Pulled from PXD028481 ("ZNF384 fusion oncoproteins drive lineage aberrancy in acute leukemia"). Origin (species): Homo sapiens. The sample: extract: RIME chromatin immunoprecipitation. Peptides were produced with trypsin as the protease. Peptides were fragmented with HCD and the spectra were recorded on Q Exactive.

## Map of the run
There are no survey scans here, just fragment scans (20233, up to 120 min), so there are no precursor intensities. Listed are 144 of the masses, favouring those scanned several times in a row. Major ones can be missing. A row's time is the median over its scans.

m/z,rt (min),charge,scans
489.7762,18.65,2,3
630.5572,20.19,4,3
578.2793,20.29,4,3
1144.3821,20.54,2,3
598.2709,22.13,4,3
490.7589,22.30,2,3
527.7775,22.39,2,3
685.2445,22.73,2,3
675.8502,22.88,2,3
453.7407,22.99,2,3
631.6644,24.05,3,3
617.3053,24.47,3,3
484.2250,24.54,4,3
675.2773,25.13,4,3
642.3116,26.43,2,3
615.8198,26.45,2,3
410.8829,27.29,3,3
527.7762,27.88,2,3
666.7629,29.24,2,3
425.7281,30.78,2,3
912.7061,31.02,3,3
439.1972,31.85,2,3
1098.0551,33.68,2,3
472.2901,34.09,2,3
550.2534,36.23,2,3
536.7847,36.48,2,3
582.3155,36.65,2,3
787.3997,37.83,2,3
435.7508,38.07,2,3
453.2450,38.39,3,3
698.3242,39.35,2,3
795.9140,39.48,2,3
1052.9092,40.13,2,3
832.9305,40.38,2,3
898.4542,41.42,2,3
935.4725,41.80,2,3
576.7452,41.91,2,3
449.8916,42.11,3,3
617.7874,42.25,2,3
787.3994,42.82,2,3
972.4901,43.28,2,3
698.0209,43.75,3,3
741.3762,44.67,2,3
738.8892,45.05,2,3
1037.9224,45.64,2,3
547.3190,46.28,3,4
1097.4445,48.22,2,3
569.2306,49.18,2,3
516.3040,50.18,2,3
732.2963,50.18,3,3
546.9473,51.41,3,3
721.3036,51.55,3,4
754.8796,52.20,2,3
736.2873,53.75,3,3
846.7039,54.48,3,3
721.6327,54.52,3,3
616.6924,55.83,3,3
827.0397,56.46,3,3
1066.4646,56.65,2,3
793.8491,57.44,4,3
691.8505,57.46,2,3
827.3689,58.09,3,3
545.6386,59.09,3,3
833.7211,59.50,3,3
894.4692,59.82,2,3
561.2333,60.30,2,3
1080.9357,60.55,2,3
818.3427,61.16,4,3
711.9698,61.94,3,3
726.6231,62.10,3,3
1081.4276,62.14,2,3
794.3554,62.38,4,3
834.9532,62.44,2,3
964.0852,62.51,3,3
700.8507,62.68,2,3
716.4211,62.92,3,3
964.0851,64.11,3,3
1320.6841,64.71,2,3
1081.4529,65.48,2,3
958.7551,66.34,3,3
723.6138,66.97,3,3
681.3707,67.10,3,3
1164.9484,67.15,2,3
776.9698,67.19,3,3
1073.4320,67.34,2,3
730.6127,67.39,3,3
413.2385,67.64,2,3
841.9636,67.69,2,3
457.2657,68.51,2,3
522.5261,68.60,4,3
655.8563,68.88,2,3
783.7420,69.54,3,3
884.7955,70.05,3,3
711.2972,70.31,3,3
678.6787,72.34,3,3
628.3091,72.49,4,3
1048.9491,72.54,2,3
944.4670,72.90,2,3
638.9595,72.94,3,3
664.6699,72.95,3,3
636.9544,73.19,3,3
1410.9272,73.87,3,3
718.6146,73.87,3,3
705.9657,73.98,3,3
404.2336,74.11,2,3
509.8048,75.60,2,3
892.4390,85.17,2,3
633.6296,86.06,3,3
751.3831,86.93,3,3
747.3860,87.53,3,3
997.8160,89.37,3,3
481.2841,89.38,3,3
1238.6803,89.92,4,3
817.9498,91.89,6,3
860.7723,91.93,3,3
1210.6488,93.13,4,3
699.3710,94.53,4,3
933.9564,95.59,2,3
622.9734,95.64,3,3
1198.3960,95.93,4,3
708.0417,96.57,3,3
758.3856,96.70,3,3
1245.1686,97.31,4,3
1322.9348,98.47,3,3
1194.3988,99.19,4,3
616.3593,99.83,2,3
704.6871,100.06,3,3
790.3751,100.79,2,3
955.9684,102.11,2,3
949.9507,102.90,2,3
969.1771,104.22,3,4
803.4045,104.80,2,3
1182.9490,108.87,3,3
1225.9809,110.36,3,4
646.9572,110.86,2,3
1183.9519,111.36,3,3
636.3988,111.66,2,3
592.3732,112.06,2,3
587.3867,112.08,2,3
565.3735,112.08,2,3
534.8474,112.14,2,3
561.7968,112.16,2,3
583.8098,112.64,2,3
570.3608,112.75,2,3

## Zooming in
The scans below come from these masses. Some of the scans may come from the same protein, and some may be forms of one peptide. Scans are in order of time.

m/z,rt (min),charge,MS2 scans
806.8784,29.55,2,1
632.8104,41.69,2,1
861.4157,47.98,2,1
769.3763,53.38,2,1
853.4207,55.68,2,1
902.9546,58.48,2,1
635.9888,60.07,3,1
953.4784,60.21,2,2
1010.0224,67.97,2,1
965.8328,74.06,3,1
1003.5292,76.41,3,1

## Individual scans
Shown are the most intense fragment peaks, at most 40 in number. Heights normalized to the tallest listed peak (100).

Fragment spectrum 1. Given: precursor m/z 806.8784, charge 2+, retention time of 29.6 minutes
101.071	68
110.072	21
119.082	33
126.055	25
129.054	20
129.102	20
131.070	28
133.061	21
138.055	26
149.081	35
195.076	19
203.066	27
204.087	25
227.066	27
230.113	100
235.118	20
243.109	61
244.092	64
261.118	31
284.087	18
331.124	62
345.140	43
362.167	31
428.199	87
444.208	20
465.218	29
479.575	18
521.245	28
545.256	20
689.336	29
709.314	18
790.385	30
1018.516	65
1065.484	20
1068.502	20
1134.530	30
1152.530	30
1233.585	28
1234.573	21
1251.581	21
Fragment annotation: 133.061 -> y1+ | 261.118 -> y2+ | 362.167 -> y3+ | 1068.502 -> y10+ | 203.066 -> b2+ | 331.124 -> b3+ | 444.208 -> b4+ | 545.256 -> b5+ | 1065.484 -> b10+ | 1152.530 -> b11+ | 1251.581 -> b12+ | 243.109 -> y2-H2O+ | 244.092 -> y2-NH3+ | 345.140 -> y3-NH3+ | 1134.530 -> b11-H2O+ | 1233.585 -> b12-H2O+ | 1234.573 -> b12-NH3+ | 521.245 -> int. PHSQA | 101.071 -> Imm-Q | 110.072 -> Imm-H
Proposed peptides:
* SDQLTPHSQASVTQN (prob. 0.99)
Protein: Zinc finger protein 384 (ZNF384, Q8TF68)

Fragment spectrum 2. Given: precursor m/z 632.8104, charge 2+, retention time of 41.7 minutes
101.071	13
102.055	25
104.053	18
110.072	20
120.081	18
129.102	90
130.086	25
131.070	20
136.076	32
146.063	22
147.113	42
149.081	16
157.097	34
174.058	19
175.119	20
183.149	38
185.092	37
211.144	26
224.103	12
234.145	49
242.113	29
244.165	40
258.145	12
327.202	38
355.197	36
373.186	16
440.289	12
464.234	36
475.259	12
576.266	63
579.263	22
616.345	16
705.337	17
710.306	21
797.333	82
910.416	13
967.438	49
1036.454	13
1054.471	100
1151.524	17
Fragment annotation: 147.113 -> y1+ | 234.145 -> y2+ | 464.234 -> y4+ | 579.263 -> y5+ | 710.306 -> y6+ | 797.333 -> y7+ | 910.416 -> y8+ | 967.438 -> y9+ | 1054.471 -> y10+ | 1151.524 -> y11+ | 576.266 -> y11++ | 211.144 -> b2+ | 355.197 -> b4+ | 129.102 -> y1-H2O+ | 130.086 -> y1-NH3+ | 1036.454 -> y10-H2O+ | 183.149 -> a2+ | 327.202 -> a4+ | 157.097 -> int. PS-CO | 185.092 -> int. PS | 224.103 -> int. PSG-H2O | 242.113 -> int. PSG | 258.145 -> int. SGI | 102.055 -> Imm-E | 104.053 -> Imm-M
Proposed peptides:
* LPSGISMDTESK (prob. 0.99)
Protein: Zinc finger protein 384 (ZNF384, Q8TF68)

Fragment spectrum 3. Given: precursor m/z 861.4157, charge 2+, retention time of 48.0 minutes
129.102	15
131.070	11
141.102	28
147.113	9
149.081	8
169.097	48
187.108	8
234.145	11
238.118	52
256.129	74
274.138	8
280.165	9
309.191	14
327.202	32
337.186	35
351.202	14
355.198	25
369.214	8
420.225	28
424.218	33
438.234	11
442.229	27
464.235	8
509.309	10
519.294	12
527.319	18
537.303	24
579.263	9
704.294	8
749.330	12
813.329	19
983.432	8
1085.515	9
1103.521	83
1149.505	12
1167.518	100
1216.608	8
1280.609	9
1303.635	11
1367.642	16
Relative to scan 2, the neutral mass is about 457.21 Da heavier. Shared peaks include scan 2's y1+, y2+, y4+ and y5+. Moved by the same mass: that scan's y6+ to 1167.518 (y11+ here), y8+ to 1367.642 (y13+ here).
Fragment annotation: 147.113 -> y1+ | 234.145 -> y2+ | 464.235 -> y4+ | 579.263 -> y5+ | 813.329 -> y7+ | 983.432 -> y9+ | 1167.518 -> y11+ | 1280.609 -> y12+ | 1367.642 -> y13+ | 169.097 -> b2+ | 256.129 -> b3+ | 355.198 -> b4+ | 442.229 -> b5+ | 129.102 -> y1-H2O+ | 749.330 -> y7-CH4SO+ | 1103.521 -> y11-CH4SO+ | 1149.505 -> y11-H2O+ | 1216.608 -> y12-CH4SO+ | 1303.635 -> y13-CH4SO+ | 238.118 -> b3-H2O+ | 337.186 -> b4-H2O+ | 424.218 -> b5-H2O+ | 537.303 -> b6-H2O+ | 141.102 -> a2+ | 327.202 -> a4+ | 187.108 -> int. SV | 274.138 -> int. SVS
Proposed peptides:
* PASVSLPSGISM(ox)DTESK (prob. 0.99)
Protein: Zinc finger protein 384 (ZNF384, Q8TF68)

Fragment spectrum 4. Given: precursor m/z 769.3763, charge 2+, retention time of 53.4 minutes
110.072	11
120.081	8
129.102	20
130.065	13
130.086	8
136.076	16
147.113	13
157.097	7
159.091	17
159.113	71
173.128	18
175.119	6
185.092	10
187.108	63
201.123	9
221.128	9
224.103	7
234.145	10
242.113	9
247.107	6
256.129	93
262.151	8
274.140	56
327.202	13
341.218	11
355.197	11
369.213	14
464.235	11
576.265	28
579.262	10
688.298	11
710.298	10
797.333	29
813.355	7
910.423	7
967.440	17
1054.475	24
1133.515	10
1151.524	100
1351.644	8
Relative to scan 2, this peptide measures about 273.13 Da heavier. Recurring here: that scan's y5+, y6+, y7+, y8+, y9+, y10+, y11+ and y11++.
Fragment annotation: 147.113 -> y1+ | 234.145 -> y2+ | 464.235 -> y4+ | 579.262 -> y5+ | 710.298 -> y6+ | 797.333 -> y7+ | 910.423 -> y8+ | 967.440 -> y9+ | 1054.475 -> y10+ | 1151.524 -> y11+ | 576.265 -> y11++ | 1351.644 -> y13+ | 187.108 -> b2+ | 274.140 -> b3+ | 129.102 -> y1-H2O+ | 130.086 -> y1-NH3+ | 1133.515 -> y11-H2O+ | 256.129 -> b3-H2O+ | 369.213 -> b4-H2O+ | 159.113 -> a2+ | 157.097 -> int. PS-CO | 173.128 -> int. SL-CO | 185.092 -> int. PS | 201.123 -> int. SL | 224.103 -> int. PSG-H2O | 242.113 -> int. PSG | 355.197 -> int. LPSG
Proposed peptides:
* SVSLPSGISMDTESK (prob. 0.99)
Protein: Zinc finger protein 384 (ZNF384, Q8TF68)

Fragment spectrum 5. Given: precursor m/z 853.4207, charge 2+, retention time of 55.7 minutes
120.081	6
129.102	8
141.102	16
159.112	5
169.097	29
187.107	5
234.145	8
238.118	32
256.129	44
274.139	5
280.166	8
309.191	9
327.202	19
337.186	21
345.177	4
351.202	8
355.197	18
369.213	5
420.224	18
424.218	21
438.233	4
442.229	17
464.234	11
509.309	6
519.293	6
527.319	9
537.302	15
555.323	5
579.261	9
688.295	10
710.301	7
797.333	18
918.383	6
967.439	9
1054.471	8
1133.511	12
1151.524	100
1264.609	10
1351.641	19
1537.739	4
Compared with scan 3, the neutral mass is about 15.99 Da lighter. Shared peaks include that scan's b2+, b3+, b4+, b5+, y2+, y4+ and y5+. Moved by the same mass: scan 3's y7+ to 797.333, y9+ to 967.439, y11+ to 1151.524, y12+ to 1264.609, y13+ to 1351.641.
Fragment annotation: 234.145 -> y2+ | 464.234 -> y4+ | 579.261 -> y5+ | 710.301 -> y6+ | 797.333 -> y7+ | 967.439 -> y9+ | 1054.471 -> y10+ | 1151.524 -> y11+ | 1264.609 -> y12+ | 1351.641 -> y13+ | 1537.739 -> y15+ | 169.097 -> b2+ | 256.129 -> b3+ | 355.197 -> b4+ | 442.229 -> b5+ | 129.102 -> y1-H2O+ | 345.177 -> y3-H2O+ | 1133.511 -> y11-H2O+ | 238.118 -> b3-H2O+ | 337.186 -> b4-H2O+ | 424.218 -> b5-H2O+ | 537.302 -> b6-H2O+ | 141.102 -> a2+ | 327.202 -> a4+ | 159.112 -> int. SV-CO | 187.107 -> int. SV | 274.139 -> int. SVS
Proposed peptides:
* PASVSLPSGISMDTESK (prob. 0.99)
Protein: Zinc finger protein 384 (ZNF384, Q8TF68)

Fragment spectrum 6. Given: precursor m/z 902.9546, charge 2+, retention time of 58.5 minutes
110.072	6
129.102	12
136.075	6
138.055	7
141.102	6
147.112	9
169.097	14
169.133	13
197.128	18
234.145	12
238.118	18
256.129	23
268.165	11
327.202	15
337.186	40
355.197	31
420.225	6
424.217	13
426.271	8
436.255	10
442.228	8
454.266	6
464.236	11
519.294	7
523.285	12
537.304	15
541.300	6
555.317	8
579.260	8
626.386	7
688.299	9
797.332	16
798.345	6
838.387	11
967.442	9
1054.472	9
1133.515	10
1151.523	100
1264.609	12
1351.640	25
Relative to scan 5, the neutral mass is about 99.07 Da heavier. The peaks in common include scan 5's y4+, y5+, y7+, y9+, y10+, y11+, y12+ and y13+. Shifted by that mass: that scan's b2+ to 268.165 (b3+ here), b3+ to 355.197 (b4+ here), b4+ to 454.266 (b5+ here), b5+ to 541.300 (b6+ here).
Fragment annotation: 147.112 -> y1+ | 234.145 -> y2+ | 464.236 -> y4+ | 579.260 -> y5+ | 797.332 -> y7+ | 967.442 -> y9+ | 1054.472 -> y10+ | 1151.523 -> y11+ | 1264.609 -> y12+ | 1351.640 -> y13+ | 197.128 -> b2+ | 268.165 -> b3+ | 355.197 -> b4+ | 454.266 -> b5+ | 541.300 -> b6+ | 129.102 -> y1-H2O+ | 1133.515 -> y11-H2O+ | 337.186 -> b4-H2O+ | 436.255 -> b5-H2O+ | 523.285 -> b6-H2O+ | 169.133 -> a2+ | 327.202 -> a4+ | 426.271 -> a5+ | 141.102 -> int. PA-CO | 169.097 -> int. PA | 238.118 -> int. PAS-H2O | 256.129 -> int. PAS | 442.228 -> int. PASVS | 555.317 -> int. PASVSL
Proposed peptides:
* VPASVSLPSGISMDTESK (prob. 0.99)
Protein: Zinc finger protein 384 (ZNF384, Q8TF68)

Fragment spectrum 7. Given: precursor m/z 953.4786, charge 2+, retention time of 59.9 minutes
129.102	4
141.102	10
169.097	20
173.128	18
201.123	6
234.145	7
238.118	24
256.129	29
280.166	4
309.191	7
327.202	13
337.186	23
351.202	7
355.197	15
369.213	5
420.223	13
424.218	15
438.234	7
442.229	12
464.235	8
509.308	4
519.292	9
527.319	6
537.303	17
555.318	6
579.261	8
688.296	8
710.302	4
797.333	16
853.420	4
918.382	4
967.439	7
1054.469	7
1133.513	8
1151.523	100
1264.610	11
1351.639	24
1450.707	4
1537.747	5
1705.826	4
Relative to scan 6, this peptide measures about 101.05 Da heavier. Shared peaks include scan 6's y4+, y5+, y7+, y9+, y10+, y11+, y12+ and y13+. Shifted by that mass: scan 6's b3+ to 369.213 (b4+ here), b5+ to 555.318 (b6+ here).
Fragment annotation: 234.145 -> y2+ | 464.235 -> y4+ | 579.261 -> y5+ | 710.302 -> y6+ | 797.333 -> y7+ | 967.439 -> y9+ | 1054.469 -> y10+ | 1151.523 -> y11+ | 1264.610 -> y12+ | 1351.639 -> y13+ | 1450.707 -> y14+ | 1537.747 -> y15+ | 1705.826 -> y17+ | 853.420 -> y17++ | 201.123 -> b2+ | 369.213 -> b4+ | 555.318 -> b6+ | 129.102 -> y1-H2O+ | 1133.513 -> y11-H2O+ | 280.166 -> b3-H2O+ | 351.202 -> b4-H2O+ | 438.234 -> b5-H2O+ | 537.303 -> b6-H2O+ | 173.128 -> a2+ | 527.319 -> a6+ | 141.102 -> int. PA-CO | 169.097 -> int. PA | 238.118 -> int. PAS-H2O | 256.129 -> int. PAS | 355.197 -> int. VPAS | 442.229 -> int. PASVS
Proposed peptides:
* TVPASVSLPSGISMDTESK (prob. 0.99)
Protein: Zinc finger protein 384 (ZNF384, Q8TF68)

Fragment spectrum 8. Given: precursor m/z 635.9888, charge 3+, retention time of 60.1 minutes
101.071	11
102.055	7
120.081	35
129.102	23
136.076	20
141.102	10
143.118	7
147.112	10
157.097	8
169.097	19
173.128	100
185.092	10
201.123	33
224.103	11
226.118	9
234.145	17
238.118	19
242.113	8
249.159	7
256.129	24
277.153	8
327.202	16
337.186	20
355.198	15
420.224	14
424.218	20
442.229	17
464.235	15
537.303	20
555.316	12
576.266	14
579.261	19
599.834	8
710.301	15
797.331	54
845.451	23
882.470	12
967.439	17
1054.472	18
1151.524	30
Same neutral mass as scan 7, in a different charge state and at about the same time. Recurring here: that scan's y2+, y4+, y5+, y6+, y7+, y9+, y10+ and y11+.
Fragment annotation: 147.112 -> y1+ | 234.145 -> y2+ | 464.235 -> y4+ | 579.261 -> y5+ | 710.301 -> y6+ | 797.331 -> y7+ | 967.439 -> y9+ | 1054.472 -> y10+ | 1151.524 -> y11+ | 576.266 -> y11++ | 201.123 -> b2+ | 555.316 -> b6+ | 129.102 -> y1-H2O+ | 537.303 -> b6-H2O+ | 173.128 -> a2+ | 141.102 -> int. PA-CO | 157.097 -> int. PS-CO | 169.097 -> int. PA | 185.092 -> int. PS | 224.103 -> int. PSG-H2O | 238.118 -> int. PAS-H2O | 242.113 -> int. PSG | 256.129 -> int. PAS | 355.198 -> int. VPAS | 442.229 -> int. PASVS | 102.055 -> Imm-E
Proposed peptides:
* TVPASVSLPSGISMDTESK (prob. 0.99)
Protein: Zinc finger protein 384 (ZNF384, Q8TF68)

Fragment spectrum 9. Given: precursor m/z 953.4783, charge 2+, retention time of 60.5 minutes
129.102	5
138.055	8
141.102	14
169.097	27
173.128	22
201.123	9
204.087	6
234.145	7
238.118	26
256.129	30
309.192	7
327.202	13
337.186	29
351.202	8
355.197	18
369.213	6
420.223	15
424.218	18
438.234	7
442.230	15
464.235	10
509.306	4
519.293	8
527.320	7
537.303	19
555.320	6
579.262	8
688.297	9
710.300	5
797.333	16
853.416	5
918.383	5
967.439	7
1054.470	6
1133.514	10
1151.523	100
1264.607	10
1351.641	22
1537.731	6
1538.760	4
Same precursor as scan 7. Shared peaks include scan 7's y7+, y9+, y10+, y11+, y12+, y13+, y15+ and y17++.
Fragment annotation: 234.145 -> y2+ | 464.235 -> y4+ | 579.262 -> y5+ | 710.300 -> y6+ | 797.333 -> y7+ | 967.439 -> y9+ | 1054.470 -> y10+ | 1151.523 -> y11+ | 1264.607 -> y12+ | 1351.641 -> y13+ | 1537.731 -> y15+ | 853.416 -> y17++ | 201.123 -> b2+ | 369.213 -> b4+ | 129.102 -> y1-H2O+ | 1133.514 -> y11-H2O+ | 351.202 -> b4-H2O+ | 438.234 -> b5-H2O+ | 537.303 -> b6-H2O+ | 173.128 -> a2+ | 141.102 -> int. PA-CO | 169.097 -> int. PA | 238.118 -> int. PAS-H2O | 256.129 -> int. PAS | 355.197 -> int. VPAS | 442.230 -> int. PASVS
Proposed peptides:
* TVPASVSLPSGISMDTESK (prob. 0.99)
Protein: Zinc finger protein 384 (ZNF384, Q8TF68)

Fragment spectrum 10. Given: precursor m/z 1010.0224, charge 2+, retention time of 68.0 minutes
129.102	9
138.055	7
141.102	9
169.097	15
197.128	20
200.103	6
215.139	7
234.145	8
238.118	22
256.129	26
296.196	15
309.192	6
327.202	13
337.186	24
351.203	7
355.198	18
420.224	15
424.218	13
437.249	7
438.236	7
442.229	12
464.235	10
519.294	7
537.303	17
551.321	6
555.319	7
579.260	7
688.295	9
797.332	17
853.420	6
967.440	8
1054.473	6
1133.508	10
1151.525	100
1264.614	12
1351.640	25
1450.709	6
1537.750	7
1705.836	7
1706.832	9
Compared with scan 8, the neutral mass is about 113.09 Da heavier. Shared peaks include that scan's y2+, y4+, y5+, y7+, y9+, y10+ and y11+.
Fragment annotation: 234.145 -> y2+ | 464.235 -> y4+ | 579.260 -> y5+ | 797.332 -> y7+ | 967.440 -> y9+ | 1054.473 -> y10+ | 1151.525 -> y11+ | 1264.614 -> y12+ | 1351.640 -> y13+ | 1450.709 -> y14+ | 1537.750 -> y15+ | 1705.836 -> y17+ | 853.420 -> y17++ | 215.139 -> b2+ | 129.102 -> y1-H2O+ | 1133.508 -> y11-H2O+ | 197.128 -> b2-H2O+ | 296.196 -> b3-H2O+ | 551.321 -> b6-H2O+ | 141.102 -> int. PA-CO | 169.097 -> int. PA | 238.118 -> int. PAS-H2O | 256.129 -> int. PAS | 355.198 -> int. VPAS | 442.229 -> int. PASVS | 1706.832 -> y17+ 13C
Proposed peptides:
* LTVPASVSLPSGISMDTESK (prob. 0.99)
Protein: Zinc finger protein 384 (ZNF384, Q8TF68)

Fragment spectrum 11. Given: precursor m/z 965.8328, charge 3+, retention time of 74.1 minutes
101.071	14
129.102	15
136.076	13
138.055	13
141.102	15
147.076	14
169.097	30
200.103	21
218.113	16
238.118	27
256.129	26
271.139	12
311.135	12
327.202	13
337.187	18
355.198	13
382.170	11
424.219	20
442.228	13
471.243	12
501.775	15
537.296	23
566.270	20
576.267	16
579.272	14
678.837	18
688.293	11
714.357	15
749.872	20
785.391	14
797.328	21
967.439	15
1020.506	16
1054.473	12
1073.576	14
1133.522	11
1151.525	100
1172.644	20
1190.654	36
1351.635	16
Relative to scan 10, this peptide measures about 876.45 Da heavier. The peaks in common include that scan's y7+, y9+, y10+, y11+ and y13+.
Fragment annotation: 797.328 -> y7+ | 967.439 -> y9+ | 1054.473 -> y10+ | 1151.525 -> y11+ | 576.267 -> y11++ | 1351.635 -> y13+ | 169.097 -> b2+ | 566.270 -> b5+ | 1190.654 -> b11+ | 129.102 -> y1-H2O+ | 1133.522 -> y11-H2O+ | 1073.576 -> b10-H2O+ | 537.296 -> b10-H2O++ | 1172.644 -> b11-H2O+ | 141.102 -> a2+ | 238.118 -> int. PAS-H2O | 256.129 -> int. PAS | 355.198 -> int. VPAS | 442.228 -> int. PASVS | 136.076 -> Imm-Y
Proposed peptides:
* APPHYPTLLTVPASVSLPSGISMDTESK (prob. 0.90)
Protein: Zinc finger protein 384 (ZNF384, Q8TF68)

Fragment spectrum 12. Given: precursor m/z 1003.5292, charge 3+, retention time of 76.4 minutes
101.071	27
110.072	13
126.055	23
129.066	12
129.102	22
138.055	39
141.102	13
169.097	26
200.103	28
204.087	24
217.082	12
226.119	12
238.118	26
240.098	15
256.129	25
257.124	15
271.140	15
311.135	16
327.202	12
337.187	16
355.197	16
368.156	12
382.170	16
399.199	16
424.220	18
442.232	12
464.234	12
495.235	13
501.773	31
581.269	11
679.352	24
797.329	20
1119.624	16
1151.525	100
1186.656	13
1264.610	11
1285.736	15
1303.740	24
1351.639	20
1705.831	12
Relative to scan 11, the neutral mass is about 113.09 Da heavier. The peaks in common include that scan's y7+, y11+ and y13+. Shifted by that mass: that scan's b5+ to 679.352 (b6+ here), b11+ to 1303.740 (b12+ here).
Fragment annotation: 464.234 -> y4+ | 797.329 -> y7+ | 1151.525 -> y11+ | 1264.610 -> y12+ | 1351.639 -> y13+ | 1705.831 -> y17+ | 679.352 -> b6+ | 1303.740 -> b12+ | 129.102 -> y1-H2O+ | 1186.656 -> b11-H2O+ | 1285.736 -> b12-H2O+ | 238.118 -> int. PAS-H2O | 256.129 -> int. PAS | 355.197 -> int. VPAS | 442.232 -> int. PASVS | 495.235 -> int. PPHY | 110.072 -> Imm-H
Proposed peptides:
* LAPPHYPTLLTVPASVSLPSGISMDTESK (prob. 0.90)
Protein: Zinc finger protein 384 (ZNF384, Q8TF68)

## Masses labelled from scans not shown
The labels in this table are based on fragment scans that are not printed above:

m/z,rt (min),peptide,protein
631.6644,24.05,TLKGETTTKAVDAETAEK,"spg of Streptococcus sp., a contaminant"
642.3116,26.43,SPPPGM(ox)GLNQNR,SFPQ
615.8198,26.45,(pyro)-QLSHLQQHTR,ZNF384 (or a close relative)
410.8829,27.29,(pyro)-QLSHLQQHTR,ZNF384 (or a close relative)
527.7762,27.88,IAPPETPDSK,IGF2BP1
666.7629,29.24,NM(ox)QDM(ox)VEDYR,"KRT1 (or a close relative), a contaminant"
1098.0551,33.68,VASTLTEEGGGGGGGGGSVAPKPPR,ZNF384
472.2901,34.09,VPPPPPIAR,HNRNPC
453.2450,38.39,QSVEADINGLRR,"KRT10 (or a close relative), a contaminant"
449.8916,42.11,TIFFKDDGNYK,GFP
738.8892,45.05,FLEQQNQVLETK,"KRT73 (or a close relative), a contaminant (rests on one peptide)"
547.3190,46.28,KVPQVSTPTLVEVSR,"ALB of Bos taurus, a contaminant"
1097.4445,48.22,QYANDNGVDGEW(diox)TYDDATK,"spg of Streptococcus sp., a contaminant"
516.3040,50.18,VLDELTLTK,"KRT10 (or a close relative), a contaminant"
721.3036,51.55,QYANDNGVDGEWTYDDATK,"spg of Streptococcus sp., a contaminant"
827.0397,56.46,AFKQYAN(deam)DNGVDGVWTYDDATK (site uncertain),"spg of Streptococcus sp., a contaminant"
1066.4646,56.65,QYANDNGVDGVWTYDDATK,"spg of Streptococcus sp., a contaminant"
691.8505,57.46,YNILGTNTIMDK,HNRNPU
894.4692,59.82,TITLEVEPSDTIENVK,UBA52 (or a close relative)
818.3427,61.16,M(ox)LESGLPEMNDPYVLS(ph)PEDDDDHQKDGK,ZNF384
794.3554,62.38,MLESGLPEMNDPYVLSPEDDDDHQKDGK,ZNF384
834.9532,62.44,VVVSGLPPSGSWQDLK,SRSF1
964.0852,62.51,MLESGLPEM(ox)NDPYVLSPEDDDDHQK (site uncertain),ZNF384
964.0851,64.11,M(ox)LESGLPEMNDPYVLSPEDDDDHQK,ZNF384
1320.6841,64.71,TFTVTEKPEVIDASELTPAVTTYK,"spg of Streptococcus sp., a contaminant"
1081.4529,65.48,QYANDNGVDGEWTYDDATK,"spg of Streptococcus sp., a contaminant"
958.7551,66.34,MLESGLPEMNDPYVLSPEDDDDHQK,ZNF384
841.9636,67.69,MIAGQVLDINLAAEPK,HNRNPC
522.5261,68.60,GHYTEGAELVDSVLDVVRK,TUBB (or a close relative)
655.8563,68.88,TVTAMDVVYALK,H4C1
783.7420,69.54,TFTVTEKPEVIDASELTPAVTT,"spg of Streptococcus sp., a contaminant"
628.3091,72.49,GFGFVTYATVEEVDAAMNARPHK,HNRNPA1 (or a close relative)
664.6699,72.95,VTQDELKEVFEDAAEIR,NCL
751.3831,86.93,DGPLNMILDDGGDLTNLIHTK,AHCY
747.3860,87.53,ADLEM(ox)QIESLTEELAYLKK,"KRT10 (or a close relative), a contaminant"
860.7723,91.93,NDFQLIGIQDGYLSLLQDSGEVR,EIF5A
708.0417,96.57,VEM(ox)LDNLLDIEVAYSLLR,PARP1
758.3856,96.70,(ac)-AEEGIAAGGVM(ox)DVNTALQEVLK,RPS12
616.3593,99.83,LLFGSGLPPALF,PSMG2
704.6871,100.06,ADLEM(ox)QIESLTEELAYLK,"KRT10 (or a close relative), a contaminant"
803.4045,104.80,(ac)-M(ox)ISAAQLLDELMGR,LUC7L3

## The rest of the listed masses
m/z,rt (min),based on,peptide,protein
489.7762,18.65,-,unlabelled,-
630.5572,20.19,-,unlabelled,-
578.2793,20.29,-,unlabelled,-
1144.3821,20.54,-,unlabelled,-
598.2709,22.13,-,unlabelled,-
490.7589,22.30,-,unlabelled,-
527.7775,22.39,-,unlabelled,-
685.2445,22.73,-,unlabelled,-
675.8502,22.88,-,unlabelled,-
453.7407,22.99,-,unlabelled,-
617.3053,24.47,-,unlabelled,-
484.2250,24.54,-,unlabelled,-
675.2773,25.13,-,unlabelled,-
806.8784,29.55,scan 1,SDQLTPHSQASVTQN,ZNF384
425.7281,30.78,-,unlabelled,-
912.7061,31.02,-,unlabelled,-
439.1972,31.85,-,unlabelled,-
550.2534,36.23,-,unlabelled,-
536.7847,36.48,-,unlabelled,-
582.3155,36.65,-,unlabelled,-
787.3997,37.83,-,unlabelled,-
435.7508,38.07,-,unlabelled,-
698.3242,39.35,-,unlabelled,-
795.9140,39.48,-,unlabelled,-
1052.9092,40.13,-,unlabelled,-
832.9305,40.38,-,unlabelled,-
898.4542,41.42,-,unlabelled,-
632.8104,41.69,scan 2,LPSGISMDTESK,ZNF384
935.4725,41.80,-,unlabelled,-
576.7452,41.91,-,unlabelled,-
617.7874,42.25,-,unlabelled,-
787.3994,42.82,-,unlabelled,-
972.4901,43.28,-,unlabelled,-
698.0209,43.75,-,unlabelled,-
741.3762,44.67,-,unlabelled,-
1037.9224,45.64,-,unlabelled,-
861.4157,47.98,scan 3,PASVSLPSGISM(ox)DTESK,ZNF384
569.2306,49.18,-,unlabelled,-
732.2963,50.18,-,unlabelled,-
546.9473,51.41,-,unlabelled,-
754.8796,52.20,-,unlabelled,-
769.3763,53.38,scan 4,SVSLPSGISMDTESK,ZNF384
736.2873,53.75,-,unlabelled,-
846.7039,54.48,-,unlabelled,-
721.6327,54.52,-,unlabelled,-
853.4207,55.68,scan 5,PASVSLPSGISMDTESK,ZNF384
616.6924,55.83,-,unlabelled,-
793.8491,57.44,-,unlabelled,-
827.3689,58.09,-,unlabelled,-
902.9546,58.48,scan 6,VPASVSLPSGISMDTESK,ZNF384
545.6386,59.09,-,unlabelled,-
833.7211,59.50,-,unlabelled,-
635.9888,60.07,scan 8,TVPASVSLPSGISMDTESK,ZNF384
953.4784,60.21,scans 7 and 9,TVPASVSLPSGISMDTESK,ZNF384
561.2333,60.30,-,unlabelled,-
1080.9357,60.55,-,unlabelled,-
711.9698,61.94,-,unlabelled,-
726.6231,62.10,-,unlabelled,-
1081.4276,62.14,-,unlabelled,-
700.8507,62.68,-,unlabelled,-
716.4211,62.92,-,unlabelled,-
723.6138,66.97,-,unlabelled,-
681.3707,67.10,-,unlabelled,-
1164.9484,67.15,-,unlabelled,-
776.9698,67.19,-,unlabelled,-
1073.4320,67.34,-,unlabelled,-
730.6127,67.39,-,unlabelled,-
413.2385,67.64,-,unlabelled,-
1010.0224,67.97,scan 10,LTVPASVSLPSGISMDTESK,ZNF384
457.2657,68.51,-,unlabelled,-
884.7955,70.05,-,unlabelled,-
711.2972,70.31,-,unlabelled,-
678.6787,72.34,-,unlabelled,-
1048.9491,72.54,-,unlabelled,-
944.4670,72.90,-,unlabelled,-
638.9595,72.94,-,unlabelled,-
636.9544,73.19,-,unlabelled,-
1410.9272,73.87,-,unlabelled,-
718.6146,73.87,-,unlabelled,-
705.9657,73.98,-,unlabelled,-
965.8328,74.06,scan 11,APPHYPTLLTVPASVSLPSGISMDTESK,ZNF384
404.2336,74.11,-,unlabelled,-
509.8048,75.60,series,"probably an ethoxylated polymer, one of a series 44.026 Da apart in neutral mass",-
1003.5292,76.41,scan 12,LAPPHYPTLLTVPASVSLPSGISMDTESK,ZNF384
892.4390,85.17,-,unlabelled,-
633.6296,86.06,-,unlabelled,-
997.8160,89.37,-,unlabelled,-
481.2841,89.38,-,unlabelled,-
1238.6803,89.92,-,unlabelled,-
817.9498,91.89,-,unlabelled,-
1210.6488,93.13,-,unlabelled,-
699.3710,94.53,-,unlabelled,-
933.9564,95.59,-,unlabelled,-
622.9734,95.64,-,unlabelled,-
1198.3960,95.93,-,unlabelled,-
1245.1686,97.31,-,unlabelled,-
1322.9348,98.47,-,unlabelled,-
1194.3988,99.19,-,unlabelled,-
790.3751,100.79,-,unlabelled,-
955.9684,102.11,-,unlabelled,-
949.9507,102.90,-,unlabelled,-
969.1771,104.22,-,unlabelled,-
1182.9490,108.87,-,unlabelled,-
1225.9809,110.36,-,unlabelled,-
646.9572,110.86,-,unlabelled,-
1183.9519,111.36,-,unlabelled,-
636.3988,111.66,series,"probably an ethoxylated polymer, one of a series 44.026 Da apart in neutral mass",-
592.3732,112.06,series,"probably an ethoxylated polymer, one of a series 44.026 Da apart in neutral mass",-
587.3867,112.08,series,"probably an ethoxylated polymer, one of a series 44.026 Da apart in neutral mass",-
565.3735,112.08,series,"probably an ethoxylated polymer, one of a series 44.026 Da apart in neutral mass",-
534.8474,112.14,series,"probably an ethoxylated polymer, one of a series 44.026 Da apart in neutral mass",-
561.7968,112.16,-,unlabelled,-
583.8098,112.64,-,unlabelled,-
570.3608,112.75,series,"probably an ethoxylated polymer, one of a series 44.026 Da apart in neutral mass",-

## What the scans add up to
- Scans 1, 2, 3, 4, 5, 6, 7, 8, 9, 10, 11 and 12: 9 peptides of Zinc finger protein 384 (ZNF384, Q8TF68). These scans cover residues 44-87 of its 577 residues.